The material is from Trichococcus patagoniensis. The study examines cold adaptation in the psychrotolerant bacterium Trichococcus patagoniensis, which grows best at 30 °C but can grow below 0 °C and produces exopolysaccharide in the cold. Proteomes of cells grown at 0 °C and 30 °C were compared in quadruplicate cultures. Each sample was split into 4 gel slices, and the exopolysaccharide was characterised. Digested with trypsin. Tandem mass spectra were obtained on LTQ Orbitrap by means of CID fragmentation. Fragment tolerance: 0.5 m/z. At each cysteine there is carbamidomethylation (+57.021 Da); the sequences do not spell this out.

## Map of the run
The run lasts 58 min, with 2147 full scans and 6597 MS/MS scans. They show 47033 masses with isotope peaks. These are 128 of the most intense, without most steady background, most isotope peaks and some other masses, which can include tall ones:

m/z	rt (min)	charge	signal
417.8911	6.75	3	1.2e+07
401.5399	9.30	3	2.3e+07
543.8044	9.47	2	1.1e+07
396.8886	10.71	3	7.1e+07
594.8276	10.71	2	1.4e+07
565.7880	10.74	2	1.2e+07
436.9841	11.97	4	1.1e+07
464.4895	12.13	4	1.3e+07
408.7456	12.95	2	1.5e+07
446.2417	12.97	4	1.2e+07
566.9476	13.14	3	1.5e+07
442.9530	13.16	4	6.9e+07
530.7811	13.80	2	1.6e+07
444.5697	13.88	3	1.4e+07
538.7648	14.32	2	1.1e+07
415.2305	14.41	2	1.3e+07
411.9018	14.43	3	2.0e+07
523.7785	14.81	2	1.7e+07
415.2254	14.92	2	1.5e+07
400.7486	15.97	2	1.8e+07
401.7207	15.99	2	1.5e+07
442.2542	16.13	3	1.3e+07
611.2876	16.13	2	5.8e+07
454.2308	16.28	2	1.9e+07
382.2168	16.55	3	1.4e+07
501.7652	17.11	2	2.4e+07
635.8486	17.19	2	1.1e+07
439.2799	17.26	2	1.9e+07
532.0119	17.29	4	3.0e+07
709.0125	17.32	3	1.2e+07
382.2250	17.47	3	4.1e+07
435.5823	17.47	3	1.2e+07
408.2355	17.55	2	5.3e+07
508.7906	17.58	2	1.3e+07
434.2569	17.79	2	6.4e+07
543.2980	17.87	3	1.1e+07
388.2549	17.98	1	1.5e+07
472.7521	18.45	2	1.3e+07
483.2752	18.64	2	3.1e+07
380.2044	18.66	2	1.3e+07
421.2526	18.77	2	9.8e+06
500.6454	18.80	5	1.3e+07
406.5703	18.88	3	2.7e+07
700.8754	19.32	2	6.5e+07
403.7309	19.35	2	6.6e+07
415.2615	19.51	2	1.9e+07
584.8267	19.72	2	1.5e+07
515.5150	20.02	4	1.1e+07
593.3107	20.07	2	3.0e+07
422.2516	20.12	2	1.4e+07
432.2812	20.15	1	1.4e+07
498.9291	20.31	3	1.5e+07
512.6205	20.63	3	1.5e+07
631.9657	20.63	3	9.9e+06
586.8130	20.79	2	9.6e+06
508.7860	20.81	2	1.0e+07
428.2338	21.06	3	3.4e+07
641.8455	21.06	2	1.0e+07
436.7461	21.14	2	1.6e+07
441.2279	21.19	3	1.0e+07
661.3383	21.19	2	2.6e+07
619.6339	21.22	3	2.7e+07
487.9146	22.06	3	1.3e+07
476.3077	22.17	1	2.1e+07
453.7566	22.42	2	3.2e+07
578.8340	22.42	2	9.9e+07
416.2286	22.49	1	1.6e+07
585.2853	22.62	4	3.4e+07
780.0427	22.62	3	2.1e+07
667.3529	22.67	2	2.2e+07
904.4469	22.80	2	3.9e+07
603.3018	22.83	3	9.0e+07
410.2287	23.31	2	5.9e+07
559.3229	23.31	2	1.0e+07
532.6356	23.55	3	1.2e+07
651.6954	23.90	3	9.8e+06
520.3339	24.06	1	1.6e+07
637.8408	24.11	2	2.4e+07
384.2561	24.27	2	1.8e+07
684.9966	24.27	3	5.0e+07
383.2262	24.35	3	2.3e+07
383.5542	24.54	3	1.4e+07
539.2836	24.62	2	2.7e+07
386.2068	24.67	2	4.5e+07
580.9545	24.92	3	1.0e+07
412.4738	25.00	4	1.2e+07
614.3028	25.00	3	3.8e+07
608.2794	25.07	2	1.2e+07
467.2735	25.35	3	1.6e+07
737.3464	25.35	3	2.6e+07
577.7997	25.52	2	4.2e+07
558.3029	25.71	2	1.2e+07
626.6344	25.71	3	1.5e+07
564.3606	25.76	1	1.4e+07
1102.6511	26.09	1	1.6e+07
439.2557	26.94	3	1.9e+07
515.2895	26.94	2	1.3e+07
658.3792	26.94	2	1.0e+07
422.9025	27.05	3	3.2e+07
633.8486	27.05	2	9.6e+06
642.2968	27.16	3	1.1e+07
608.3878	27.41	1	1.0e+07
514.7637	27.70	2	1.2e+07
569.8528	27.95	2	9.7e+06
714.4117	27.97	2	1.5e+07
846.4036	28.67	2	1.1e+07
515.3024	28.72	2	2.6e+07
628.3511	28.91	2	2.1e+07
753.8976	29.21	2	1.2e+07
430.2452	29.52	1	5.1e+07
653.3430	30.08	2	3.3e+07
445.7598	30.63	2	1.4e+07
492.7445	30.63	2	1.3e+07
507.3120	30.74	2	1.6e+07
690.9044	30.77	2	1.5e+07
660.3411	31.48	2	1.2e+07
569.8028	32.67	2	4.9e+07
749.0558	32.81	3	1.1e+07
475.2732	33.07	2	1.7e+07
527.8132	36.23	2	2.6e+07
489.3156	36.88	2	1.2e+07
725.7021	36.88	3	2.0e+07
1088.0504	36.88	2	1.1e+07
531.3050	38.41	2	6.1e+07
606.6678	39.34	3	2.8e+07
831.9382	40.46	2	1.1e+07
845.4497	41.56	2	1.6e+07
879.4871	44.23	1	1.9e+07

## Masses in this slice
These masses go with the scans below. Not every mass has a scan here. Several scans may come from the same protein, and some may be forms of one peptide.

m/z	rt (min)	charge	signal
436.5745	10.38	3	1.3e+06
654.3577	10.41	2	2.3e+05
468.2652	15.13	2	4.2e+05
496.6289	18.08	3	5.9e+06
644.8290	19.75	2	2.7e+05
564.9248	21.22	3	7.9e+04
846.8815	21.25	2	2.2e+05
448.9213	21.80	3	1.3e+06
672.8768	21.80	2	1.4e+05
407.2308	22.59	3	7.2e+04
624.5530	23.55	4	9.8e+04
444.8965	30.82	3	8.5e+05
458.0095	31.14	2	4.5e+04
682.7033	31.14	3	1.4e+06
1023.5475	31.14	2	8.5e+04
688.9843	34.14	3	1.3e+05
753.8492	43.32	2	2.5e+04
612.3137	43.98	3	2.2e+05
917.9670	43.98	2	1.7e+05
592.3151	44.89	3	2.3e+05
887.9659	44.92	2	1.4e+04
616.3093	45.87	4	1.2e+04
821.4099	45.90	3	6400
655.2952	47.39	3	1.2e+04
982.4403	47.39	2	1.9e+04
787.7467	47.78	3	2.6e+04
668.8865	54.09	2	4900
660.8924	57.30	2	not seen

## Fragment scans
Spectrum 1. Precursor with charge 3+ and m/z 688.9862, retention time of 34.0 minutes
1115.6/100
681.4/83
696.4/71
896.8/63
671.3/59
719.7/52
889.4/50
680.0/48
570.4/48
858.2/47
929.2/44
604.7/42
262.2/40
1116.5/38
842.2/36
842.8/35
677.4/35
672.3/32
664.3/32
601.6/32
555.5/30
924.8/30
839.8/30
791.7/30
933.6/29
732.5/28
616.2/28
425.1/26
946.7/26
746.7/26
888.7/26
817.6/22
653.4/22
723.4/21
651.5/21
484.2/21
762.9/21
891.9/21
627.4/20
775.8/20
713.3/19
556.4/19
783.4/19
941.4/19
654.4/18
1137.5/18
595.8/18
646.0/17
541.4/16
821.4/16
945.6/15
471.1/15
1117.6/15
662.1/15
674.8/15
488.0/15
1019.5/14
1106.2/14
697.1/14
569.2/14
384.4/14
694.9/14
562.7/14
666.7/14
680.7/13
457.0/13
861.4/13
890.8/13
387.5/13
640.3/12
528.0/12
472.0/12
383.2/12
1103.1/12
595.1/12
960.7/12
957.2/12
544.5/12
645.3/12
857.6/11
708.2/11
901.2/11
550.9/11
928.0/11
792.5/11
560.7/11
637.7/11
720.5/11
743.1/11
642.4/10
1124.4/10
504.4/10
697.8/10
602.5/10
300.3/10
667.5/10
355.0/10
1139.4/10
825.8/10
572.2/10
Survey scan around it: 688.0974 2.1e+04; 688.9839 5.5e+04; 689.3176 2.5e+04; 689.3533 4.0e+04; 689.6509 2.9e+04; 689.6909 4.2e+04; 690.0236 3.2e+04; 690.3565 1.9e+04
Leading candidate: unassigned

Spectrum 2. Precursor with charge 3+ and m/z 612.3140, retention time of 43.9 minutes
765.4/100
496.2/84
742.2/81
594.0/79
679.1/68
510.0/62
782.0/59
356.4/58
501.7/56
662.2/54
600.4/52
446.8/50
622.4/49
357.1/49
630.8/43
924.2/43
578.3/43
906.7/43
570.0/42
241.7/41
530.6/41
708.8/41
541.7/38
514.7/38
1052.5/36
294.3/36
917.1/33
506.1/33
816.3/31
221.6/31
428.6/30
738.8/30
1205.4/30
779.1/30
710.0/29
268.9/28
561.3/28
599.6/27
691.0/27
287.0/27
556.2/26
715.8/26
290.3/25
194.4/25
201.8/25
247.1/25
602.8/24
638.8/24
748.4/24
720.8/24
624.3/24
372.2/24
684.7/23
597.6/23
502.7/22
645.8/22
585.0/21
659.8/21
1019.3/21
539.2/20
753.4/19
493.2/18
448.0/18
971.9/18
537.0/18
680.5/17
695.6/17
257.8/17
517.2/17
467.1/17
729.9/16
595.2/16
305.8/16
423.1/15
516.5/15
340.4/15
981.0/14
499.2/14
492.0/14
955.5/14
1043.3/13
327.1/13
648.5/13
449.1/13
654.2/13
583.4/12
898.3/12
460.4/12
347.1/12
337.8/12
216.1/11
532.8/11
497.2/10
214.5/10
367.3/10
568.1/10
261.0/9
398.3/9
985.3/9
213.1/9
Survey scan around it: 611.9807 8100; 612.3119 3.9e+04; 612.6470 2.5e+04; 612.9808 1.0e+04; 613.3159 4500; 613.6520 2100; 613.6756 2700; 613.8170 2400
Leading candidate: GTM[Oxidation]VSNADNLDAIVASLK, 0.90
Peak labels: 765.4 y15^2+; 816.3 y8; 1205.4 b12; 659.8 b13^2+; 517.2 y5; 347.1 y3

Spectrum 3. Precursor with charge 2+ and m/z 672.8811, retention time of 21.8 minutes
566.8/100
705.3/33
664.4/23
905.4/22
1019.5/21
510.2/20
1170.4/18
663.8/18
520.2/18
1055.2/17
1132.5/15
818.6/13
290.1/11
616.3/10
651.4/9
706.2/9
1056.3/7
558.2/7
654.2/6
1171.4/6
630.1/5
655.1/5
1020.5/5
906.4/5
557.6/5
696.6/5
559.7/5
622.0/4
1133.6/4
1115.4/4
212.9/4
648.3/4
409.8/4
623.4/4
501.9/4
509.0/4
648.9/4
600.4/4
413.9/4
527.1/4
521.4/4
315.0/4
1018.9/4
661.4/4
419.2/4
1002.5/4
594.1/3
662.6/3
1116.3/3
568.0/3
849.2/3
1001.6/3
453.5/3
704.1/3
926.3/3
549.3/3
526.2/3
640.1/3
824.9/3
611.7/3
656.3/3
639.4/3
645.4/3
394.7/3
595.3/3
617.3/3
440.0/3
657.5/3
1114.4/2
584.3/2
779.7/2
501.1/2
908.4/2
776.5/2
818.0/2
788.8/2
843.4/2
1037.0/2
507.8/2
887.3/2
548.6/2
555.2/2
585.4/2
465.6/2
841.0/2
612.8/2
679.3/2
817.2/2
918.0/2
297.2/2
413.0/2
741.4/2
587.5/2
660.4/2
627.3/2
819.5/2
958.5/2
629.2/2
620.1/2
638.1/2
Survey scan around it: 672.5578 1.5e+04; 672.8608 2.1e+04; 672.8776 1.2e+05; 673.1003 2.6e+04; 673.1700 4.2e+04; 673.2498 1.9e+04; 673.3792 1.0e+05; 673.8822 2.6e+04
Leading candidate: LVINSLGKTEDR, 0.99
Peak labels: 566.8 y10^2+; 705.3 y6; 905.4 y8; 1019.5 y9; 510.2 b5-NH3 or y9^2+; 1170.4 b11; 663.8 p-H2O^2+; 520.2 y4; 1132.5 y10; 818.6 y7; 290.1 y2; 616.3 y11^2+; 706.2 y6 M+1; 1171.4 b11 M+1; 1020.5 y9 M+1; 906.4 y8 M+1; 1133.6 y10 M+1; 648.3 y5; 623.4 b6-NH3; 521.4 y4 M+1; 419.2 y3; 1002.5 y9-NH3; 908.4 b9-H2O; 887.3 y8-H2O; 819.5 y7 M+1

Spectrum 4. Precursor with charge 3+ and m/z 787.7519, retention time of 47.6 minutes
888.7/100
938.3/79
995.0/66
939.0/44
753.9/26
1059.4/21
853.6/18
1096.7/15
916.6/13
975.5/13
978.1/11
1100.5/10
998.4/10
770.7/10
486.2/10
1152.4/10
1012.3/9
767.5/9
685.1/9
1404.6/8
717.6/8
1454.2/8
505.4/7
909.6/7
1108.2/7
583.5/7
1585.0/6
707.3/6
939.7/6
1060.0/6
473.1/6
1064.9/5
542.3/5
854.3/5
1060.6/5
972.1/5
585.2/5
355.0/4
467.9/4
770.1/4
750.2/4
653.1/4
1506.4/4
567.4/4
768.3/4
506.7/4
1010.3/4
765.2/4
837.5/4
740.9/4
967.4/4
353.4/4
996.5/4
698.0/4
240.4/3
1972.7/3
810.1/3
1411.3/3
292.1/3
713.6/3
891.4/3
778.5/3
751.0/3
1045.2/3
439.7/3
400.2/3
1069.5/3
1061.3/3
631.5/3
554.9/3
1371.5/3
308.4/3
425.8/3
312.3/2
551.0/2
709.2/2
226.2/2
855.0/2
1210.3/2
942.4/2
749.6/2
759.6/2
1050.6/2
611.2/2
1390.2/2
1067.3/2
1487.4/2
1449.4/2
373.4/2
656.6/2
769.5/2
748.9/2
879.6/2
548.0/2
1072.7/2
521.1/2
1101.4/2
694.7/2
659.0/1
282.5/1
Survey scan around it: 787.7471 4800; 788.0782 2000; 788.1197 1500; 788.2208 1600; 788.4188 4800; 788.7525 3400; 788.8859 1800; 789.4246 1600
Leading candidate: DKEIVAQAPSILEFLSDDSRK, 0.99
Peak labels: 888.7 y16^2+; 938.3 y17^2+; 995.0 y18^2+; 753.9 y13^2+; 1059.4 y19^2+; 853.6 y15^2+; 1096.7 y9; 486.2 b4; 1152.4 b11; 767.5 b7-NH3; 505.4 y4; 1108.2 b20^2+; 707.3 y6; 567.4 b5-H2O; 837.5 b8-H2O; 967.4 y8; 698.0 b13^2+; 226.2 b2-H2O

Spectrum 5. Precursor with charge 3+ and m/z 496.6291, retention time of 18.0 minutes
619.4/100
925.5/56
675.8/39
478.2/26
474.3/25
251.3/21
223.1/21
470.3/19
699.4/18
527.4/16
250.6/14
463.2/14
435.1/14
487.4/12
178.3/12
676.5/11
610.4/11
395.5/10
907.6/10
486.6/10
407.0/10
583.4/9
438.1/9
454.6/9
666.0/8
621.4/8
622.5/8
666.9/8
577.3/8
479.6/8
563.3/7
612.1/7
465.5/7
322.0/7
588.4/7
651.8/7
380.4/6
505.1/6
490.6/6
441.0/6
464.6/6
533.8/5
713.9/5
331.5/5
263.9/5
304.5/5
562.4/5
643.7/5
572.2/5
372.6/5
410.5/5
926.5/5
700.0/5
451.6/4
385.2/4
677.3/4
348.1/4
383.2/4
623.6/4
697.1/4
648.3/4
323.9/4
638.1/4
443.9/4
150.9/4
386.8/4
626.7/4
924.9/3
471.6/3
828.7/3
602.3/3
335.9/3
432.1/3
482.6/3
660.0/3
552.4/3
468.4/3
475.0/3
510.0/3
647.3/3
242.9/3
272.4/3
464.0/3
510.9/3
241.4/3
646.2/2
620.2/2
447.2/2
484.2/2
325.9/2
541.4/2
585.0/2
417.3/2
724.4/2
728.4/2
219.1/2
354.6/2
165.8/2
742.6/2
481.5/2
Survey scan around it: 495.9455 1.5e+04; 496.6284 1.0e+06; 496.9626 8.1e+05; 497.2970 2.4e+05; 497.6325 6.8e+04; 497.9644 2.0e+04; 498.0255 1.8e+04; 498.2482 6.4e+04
Leading candidate: HIALKPEGTAPVVR, 0.99
Peak labels: 619.4 y12^2+; 925.5 y9; 675.8 y13^2+; 474.3 b9^2+; 251.3 b2; 223.1 a2; 470.3 y4; 699.4 y7; 527.4 y10^2+; 463.2 y9^2+; 610.4 y12-H2O^2+; 395.5 b7^2+; 563.3 b5; 926.5 y9 M+1; 541.4 y5

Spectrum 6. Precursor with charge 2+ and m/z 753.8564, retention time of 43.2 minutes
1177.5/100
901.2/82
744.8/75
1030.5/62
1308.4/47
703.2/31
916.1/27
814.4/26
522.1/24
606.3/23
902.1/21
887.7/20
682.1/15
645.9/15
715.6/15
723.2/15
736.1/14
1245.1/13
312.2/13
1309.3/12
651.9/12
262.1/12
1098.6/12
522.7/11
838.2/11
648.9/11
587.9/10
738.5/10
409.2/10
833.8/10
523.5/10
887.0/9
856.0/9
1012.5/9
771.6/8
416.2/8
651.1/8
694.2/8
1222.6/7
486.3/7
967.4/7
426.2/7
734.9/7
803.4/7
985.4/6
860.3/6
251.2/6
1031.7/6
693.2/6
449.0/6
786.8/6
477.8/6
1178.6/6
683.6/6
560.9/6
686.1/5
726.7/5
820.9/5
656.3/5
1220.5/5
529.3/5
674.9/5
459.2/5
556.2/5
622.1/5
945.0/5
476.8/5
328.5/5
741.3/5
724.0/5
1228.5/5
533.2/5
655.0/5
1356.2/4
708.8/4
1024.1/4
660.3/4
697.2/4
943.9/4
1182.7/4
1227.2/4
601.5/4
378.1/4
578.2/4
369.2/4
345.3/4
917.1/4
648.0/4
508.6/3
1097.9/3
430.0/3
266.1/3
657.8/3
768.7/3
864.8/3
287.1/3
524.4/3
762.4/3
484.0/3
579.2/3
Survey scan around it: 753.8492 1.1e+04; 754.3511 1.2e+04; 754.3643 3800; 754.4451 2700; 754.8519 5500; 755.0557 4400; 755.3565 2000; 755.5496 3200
Leading candidate: TPMFESYELFSR, 0.99
Peak labels: 1177.5 y9; 901.2 y7; 744.8 p-H2O^2+; 1030.5 y8; 1308.4 y10; 703.2 y11^2+; 814.4 y6; 522.1 y4; 606.3 b5; 902.1 y7 M+1; 645.9 y10-H2O^2+; 312.2 b3-H2O; 1309.3 y10 M+1; 262.1 y2; 1098.6 b9; 409.2 y3; 1012.5 y8-H2O; 967.4 b8-H2O; 985.4 b8; 693.2 b6; 1178.6 y9 M+1; 459.2 b4-H2O; 578.2 a5

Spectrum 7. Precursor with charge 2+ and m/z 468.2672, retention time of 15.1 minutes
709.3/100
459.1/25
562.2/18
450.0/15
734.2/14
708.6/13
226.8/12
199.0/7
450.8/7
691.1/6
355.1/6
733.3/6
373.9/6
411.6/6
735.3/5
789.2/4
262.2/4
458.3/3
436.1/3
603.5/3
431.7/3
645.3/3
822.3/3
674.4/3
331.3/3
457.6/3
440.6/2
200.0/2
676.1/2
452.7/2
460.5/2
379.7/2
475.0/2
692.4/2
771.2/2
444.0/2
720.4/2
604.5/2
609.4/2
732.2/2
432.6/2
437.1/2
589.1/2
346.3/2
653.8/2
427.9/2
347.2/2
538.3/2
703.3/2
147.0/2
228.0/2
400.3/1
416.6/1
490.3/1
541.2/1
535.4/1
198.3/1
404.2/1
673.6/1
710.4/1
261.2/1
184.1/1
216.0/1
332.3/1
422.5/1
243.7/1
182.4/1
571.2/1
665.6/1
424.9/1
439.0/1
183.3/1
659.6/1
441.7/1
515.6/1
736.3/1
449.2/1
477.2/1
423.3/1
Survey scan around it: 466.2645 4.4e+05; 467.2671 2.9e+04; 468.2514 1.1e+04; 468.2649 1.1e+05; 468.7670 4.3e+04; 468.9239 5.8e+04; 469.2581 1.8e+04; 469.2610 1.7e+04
Leading candidate: LIM[Oxidation]SQSLK, 0.99
Peak labels: 709.3 y6; 459.1 p-H2O^2+; 562.2 y5; 226.8 b2; 199.0 a2; 691.1 y6-H2O; 355.1 y6^2+; 373.9 b3; 411.6 y7^2+; 789.2 b7; 822.3 y7; 676.1 b6; 710.4 y6 M+1

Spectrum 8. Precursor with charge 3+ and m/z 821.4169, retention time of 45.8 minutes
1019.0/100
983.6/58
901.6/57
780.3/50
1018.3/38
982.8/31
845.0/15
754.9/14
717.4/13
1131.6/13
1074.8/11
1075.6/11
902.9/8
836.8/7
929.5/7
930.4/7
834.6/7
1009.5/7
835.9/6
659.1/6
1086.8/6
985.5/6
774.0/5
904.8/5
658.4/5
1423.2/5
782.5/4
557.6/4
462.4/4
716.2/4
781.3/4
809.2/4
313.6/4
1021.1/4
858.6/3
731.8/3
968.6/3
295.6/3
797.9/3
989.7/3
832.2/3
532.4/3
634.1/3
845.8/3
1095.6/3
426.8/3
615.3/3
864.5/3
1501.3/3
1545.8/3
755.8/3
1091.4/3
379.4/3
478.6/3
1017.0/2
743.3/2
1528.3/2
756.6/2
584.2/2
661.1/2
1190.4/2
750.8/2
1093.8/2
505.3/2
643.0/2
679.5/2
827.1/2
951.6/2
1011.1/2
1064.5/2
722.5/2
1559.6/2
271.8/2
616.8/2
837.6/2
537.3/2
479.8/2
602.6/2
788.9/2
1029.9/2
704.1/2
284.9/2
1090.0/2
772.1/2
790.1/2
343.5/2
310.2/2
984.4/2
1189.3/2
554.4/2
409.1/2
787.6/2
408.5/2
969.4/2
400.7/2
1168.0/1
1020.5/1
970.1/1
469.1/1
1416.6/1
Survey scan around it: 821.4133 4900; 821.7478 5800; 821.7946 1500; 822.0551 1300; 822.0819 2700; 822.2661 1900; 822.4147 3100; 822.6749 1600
Leading candidate: EALIAYLEPFHDELSKDSQTR, 0.99
Peak labels: 901.6 y15^2+; 780.3 y13^2+; 1018.3 y17^2+; 982.8 y16^2+; 845.0 y14^2+; 754.9 y19^3+; 717.4 y6-NH3 or y18^3+; 1131.6 y19^2+; 1074.8 y18^2+; 731.8 y12^2+; 643.0 b11^2+

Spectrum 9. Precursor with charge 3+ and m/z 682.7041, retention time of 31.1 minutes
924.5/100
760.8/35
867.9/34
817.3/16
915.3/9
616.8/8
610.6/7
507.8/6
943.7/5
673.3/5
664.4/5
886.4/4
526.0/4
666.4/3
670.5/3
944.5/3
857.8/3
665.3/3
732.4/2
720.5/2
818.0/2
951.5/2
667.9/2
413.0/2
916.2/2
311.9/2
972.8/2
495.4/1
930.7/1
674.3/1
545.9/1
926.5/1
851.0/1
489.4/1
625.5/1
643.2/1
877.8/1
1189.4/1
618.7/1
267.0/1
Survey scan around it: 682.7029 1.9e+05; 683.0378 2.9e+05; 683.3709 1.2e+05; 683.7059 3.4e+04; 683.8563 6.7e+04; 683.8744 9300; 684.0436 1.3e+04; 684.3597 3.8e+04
Leading candidate: VVLTIGEDELNNKQAQFK, 0.99
Peak labels: 924.5 y16^2+; 760.8 y13^2+; 867.9 y15^2+; 817.3 y14^2+; 915.3 y16-H2O^2+; 616.8 y16^3+; 507.8 y13^3+

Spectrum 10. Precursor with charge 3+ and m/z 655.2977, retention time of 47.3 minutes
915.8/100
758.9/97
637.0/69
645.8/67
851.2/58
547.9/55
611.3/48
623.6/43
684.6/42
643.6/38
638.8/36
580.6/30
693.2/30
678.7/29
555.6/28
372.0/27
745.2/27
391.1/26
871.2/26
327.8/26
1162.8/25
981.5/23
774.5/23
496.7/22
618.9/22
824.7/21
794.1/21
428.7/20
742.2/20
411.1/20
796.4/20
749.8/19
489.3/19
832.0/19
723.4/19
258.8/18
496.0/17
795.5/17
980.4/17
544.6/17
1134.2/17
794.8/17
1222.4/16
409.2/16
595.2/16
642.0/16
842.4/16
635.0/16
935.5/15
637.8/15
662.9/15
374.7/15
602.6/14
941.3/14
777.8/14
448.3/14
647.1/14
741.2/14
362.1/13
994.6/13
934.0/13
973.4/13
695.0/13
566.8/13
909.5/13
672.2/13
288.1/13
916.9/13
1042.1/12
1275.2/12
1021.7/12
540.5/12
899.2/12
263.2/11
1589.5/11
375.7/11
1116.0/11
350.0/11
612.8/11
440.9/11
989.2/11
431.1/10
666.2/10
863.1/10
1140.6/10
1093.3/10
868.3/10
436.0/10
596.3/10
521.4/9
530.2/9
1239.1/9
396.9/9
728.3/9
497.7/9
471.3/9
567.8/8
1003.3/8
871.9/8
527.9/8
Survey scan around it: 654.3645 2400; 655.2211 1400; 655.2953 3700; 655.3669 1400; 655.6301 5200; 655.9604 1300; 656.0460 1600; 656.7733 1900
Leading candidate: IQTADMTAFNEFFGKED, 0.99
Peak labels: 915.8 b16^2+; 758.9 b13^2+; 851.2 b15^2+; 391.1 y3; 871.2 y7; 742.2 y6; 1222.4 b11; 595.2 y5; 448.3 y4; 566.8 y9^2+; 263.2 y2

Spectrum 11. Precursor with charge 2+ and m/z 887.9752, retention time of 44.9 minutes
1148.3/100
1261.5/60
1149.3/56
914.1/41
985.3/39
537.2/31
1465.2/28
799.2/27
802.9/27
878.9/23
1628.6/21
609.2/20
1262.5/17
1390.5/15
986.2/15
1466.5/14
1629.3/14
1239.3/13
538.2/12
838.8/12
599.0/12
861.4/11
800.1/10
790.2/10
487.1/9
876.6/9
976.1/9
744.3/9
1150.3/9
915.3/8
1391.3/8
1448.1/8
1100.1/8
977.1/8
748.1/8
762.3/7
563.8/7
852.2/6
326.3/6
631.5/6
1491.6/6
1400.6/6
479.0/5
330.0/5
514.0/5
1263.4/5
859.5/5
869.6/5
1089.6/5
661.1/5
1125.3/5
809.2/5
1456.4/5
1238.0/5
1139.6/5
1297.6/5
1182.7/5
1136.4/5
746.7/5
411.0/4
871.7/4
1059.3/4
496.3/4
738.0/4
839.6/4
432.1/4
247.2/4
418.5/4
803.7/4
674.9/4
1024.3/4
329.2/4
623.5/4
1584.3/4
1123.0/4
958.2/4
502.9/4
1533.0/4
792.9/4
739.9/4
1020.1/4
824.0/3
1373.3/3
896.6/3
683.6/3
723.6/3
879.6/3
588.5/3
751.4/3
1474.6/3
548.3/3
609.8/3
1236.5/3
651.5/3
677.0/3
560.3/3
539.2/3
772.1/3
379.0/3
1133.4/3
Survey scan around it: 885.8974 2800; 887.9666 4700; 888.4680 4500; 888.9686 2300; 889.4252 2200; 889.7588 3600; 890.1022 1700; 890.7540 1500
Leading candidate: VALTEIYADFDKVYK, 0.99
Peak labels: 1148.3 y9; 1261.5 y10; 1149.3 y9 M+1; 914.1 y7; 985.3 y8; 537.2 y4; 799.2 y6; 802.9 y13^2+; 878.9 p-H2O^2+; 1628.6 b14; 609.2 b6-H2O; 1262.5 y10 M+1; 1390.5 y11; 986.2 y8 M+1; 538.2 y4 M+1; 838.8 y14^2+; 861.4 b8; 800.1 y6 M+1; 790.2 b7; 915.3 y7 M+1; 1391.3 y11 M+1; 762.3 a7; 1491.6 y12; 1474.6 y12-NH3

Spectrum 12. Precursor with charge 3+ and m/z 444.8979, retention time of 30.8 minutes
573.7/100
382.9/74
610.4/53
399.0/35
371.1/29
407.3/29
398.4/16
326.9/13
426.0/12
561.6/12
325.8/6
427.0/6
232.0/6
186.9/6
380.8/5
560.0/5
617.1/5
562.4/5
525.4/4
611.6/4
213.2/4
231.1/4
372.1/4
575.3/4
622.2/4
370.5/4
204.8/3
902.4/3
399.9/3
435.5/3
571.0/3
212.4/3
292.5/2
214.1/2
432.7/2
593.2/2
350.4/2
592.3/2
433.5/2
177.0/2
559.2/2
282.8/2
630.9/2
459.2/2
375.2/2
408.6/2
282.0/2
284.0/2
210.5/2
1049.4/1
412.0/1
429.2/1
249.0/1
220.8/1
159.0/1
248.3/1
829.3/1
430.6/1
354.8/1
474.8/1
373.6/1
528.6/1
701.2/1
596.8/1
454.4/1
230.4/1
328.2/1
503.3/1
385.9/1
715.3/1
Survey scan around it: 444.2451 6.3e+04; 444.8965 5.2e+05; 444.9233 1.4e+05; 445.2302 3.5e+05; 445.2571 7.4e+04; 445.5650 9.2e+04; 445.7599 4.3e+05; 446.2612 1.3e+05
Leading candidate: VSPFGGSIEFHR, 0.65
Peak labels: 573.7 y10^2+; 382.9 y10^3+; 525.4 y9^2+; 902.4 y8

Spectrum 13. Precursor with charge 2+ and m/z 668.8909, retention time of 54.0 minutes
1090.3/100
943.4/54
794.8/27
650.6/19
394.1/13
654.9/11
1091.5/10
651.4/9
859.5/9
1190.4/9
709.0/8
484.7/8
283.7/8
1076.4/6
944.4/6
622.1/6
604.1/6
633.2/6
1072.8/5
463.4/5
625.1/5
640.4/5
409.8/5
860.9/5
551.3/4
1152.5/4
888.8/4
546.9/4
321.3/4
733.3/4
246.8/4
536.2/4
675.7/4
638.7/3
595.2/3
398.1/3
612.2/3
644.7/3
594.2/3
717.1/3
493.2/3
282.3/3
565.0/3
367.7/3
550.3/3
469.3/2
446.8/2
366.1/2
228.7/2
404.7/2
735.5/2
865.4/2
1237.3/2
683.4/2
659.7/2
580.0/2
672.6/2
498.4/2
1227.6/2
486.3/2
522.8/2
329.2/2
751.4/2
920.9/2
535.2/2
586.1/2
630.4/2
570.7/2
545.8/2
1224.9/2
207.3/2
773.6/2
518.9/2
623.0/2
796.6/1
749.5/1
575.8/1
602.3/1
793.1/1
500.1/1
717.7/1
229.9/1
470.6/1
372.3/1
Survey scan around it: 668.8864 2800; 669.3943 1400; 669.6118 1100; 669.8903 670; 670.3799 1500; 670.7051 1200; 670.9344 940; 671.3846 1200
Leading candidate: VM[Oxidation]FPLIFVLNK, 0.95
Peak labels: 1090.3 y9; 943.4 y8; 394.1 b3; 1091.5 y9 M+1; 1190.4 b10; 1076.4 b9; 944.4 y8 M+1; 604.1 b5; 733.3 y6; 246.8 b2; 717.1 b6; 366.1 a3; 659.7 p-H2O^2+

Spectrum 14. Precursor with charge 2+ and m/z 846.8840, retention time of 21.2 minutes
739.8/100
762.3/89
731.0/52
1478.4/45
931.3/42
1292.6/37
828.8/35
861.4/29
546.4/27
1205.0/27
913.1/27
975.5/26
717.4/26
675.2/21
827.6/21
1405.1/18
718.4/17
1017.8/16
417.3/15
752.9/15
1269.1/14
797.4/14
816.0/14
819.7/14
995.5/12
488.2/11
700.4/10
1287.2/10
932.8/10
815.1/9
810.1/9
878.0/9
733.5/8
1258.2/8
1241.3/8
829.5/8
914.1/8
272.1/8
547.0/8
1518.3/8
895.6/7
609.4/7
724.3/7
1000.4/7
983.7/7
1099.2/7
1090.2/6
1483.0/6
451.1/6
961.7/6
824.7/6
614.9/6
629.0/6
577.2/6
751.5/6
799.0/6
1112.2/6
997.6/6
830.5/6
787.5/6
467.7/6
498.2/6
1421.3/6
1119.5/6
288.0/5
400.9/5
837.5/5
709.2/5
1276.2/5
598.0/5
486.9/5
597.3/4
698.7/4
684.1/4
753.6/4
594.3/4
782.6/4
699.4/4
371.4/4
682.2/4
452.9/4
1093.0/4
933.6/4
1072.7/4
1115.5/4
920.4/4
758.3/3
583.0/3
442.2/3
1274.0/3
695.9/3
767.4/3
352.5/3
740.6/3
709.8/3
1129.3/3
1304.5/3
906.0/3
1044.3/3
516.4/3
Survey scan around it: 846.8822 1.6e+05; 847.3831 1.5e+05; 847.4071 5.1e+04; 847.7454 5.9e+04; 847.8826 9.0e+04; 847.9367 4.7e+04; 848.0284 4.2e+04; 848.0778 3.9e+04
Leading candidate: TIGESDDNVSEEELR, 0.99
Peak labels: 739.8 y13^2+; 762.3 y6; 731.0 y13-H2O^2+; 1478.4 y13; 931.3 b9; 1292.6 y11; 861.4 y7; 546.4 y4; 975.5 y8; 675.2 y5; 417.3 y3; 488.2 b5; 700.4 b7-H2O; 815.1 b8-NH3; 272.1 b3; 1000.4 b10-H2O; 288.0 y2

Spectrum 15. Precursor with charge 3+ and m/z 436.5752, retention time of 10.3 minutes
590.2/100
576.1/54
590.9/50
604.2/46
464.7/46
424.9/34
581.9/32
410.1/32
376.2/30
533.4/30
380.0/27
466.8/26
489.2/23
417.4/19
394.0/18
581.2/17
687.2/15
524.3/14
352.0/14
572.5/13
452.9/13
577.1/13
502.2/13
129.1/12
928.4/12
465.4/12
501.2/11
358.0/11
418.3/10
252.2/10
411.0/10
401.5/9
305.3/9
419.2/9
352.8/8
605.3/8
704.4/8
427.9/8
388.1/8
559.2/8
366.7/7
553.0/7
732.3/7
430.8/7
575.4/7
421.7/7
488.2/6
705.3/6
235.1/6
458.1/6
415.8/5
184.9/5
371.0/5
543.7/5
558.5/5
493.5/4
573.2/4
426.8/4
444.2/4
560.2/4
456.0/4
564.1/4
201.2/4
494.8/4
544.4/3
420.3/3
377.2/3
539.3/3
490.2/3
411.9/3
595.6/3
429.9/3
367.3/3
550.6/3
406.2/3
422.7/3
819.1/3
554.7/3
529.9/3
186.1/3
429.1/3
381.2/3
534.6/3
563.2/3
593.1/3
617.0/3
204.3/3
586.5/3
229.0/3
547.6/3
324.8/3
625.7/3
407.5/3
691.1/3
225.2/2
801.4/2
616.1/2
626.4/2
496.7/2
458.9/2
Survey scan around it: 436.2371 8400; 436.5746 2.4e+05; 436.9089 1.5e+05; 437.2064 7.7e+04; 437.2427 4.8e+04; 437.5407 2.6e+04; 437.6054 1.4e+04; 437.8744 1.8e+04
Leading candidate: GANHPVKDLATGK, 0.99
Peak labels: 590.2 y11^2+; 576.1 b6; 604.2 y6; 464.7 y9^2+; 410.1 b8^2+; 376.2 y4; 533.4 y10^2+; 380.0 b4; 466.8 b9^2+; 489.2 y5; 417.4 y12^3+; 394.0 y11^3+; 581.2 b12^2+ or y11-H2O^2+; 687.2 b7-NH3; 524.3 y10-H2O^2+; 352.0 a4; 577.1 b6 M+1; 502.2 b10^2+; 928.4 y9; 605.3 y6 M+1; 704.4 b7; 732.3 y7; 377.2 y4 M+1; 490.2 y5 M+1; 381.2 b4 M+1; 625.7 y12^2+

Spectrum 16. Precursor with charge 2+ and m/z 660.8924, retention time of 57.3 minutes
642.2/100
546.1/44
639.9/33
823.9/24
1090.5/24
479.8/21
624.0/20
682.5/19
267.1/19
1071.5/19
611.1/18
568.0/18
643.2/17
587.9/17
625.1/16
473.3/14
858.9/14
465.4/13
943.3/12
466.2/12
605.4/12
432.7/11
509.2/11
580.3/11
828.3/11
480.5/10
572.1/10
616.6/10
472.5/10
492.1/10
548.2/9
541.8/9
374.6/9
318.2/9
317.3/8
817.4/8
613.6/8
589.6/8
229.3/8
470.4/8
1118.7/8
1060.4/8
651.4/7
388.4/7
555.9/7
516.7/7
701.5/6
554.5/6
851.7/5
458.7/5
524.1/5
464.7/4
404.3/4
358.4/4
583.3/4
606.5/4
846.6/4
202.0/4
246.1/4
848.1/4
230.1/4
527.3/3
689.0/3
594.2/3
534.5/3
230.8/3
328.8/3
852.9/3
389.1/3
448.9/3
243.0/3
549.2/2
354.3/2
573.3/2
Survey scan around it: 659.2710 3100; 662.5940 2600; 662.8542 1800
Relative to scan 13, the neutral mass is about 16.00 Da lighter. The peaks in common include that scan's y8 and y9. Moved by the same mass: scan 13's b2 to 230.8, b9 to 1060.4.
Leading candidate: VMFPLIFVLNK, 0.99
Peak labels: 546.1 y9^2+; 1090.5 y9; 473.3 y4; 943.3 y8; 1060.4 b9; 846.6 y7; 230.8 b2; 243.0 y2-H2O

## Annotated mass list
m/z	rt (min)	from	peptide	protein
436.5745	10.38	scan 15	GANHPVKDLATGK	carA
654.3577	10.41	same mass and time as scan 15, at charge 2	GANHPVKDLATGK	carA
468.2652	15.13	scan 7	LIM[Oxidation]SQSLK	CBS domain containing-hemolysin-like protein (A0A2T5IQU8)
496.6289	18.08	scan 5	HIALKPEGTAPVVR	hisS
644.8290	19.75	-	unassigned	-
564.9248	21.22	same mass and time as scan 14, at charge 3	TIGESDDNVSEEELR	CBS domain containing-hemolysin-like protein (A0A2T5IQU8)
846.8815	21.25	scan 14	TIGESDDNVSEEELR	CBS domain containing-hemolysin-like protein (A0A2T5IQU8)
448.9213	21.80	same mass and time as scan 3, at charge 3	LVINSLGKTEDR	hisS
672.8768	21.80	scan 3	LVINSLGKTEDR	hisS
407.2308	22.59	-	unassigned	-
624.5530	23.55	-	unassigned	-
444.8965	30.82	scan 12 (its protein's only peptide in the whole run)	VSPFGGSIEFHR (uncertain)	Septal ring factor EnvC (AmiA/AmiB activator) (A0A2T5IKL2), if the peptide is right (rests on one peptide)
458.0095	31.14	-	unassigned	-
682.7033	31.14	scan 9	VVLTIGEDELNNKQAQFK	hisS
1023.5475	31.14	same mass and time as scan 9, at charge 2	VVLTIGEDELNNKQAQFK	hisS
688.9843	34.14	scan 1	unassigned	-
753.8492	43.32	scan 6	TPMFESYELFSR	hisS
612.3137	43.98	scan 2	GTM[Oxidation]VSNADNLDAIVASLK	carA
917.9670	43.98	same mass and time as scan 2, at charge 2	GTM[Oxidation]VSNADNLDAIVASLK	carA
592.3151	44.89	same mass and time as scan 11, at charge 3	VALTEIYADFDKVYK	hisS
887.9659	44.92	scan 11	VALTEIYADFDKVYK	hisS
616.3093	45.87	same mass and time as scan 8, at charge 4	EALIAYLEPFHDELSKDSQTR	hisS
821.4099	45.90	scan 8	EALIAYLEPFHDELSKDSQTR	hisS
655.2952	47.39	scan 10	IQTADMTAFNEFFGKED	hisS
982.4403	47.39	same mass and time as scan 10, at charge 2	IQTADMTAFNEFFGKED	hisS
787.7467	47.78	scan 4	DKEIVAQAPSILEFLSDDSRK	hisS
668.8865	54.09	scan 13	VM[Oxidation]FPLIFVLNK	CBS domain containing-hemolysin-like protein (A0A2T5IQU8)
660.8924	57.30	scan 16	VMFPLIFVLNK	CBS domain containing-hemolysin-like protein (A0A2T5IQU8)

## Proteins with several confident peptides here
- Scans 2 and 15: 2 peptides of Carbamoyl phosphate synthase small chain (carA, A0A2T5IN89). These scans cover residues 130-147 and 273-285 of its 366 residues.
- Scans 3, 4, 5, 6, 8, 9, 10 and 11: 8 peptides of Histidine--tRNA ligase (hisS, A0A2T5IKC9). These scans cover residues 40-51, 74-87, 162-173, 178-198, 214-234, 382-399 and 409-440 of its 440 residues.
- Scans 7, 13, 14 and 16: 3 peptides of CBS domain containing-hemolysin-like protein (C8U37_10130, A0A2T5IQU8). These scans cover residues 149-159 and 172-194 of its 456 residues.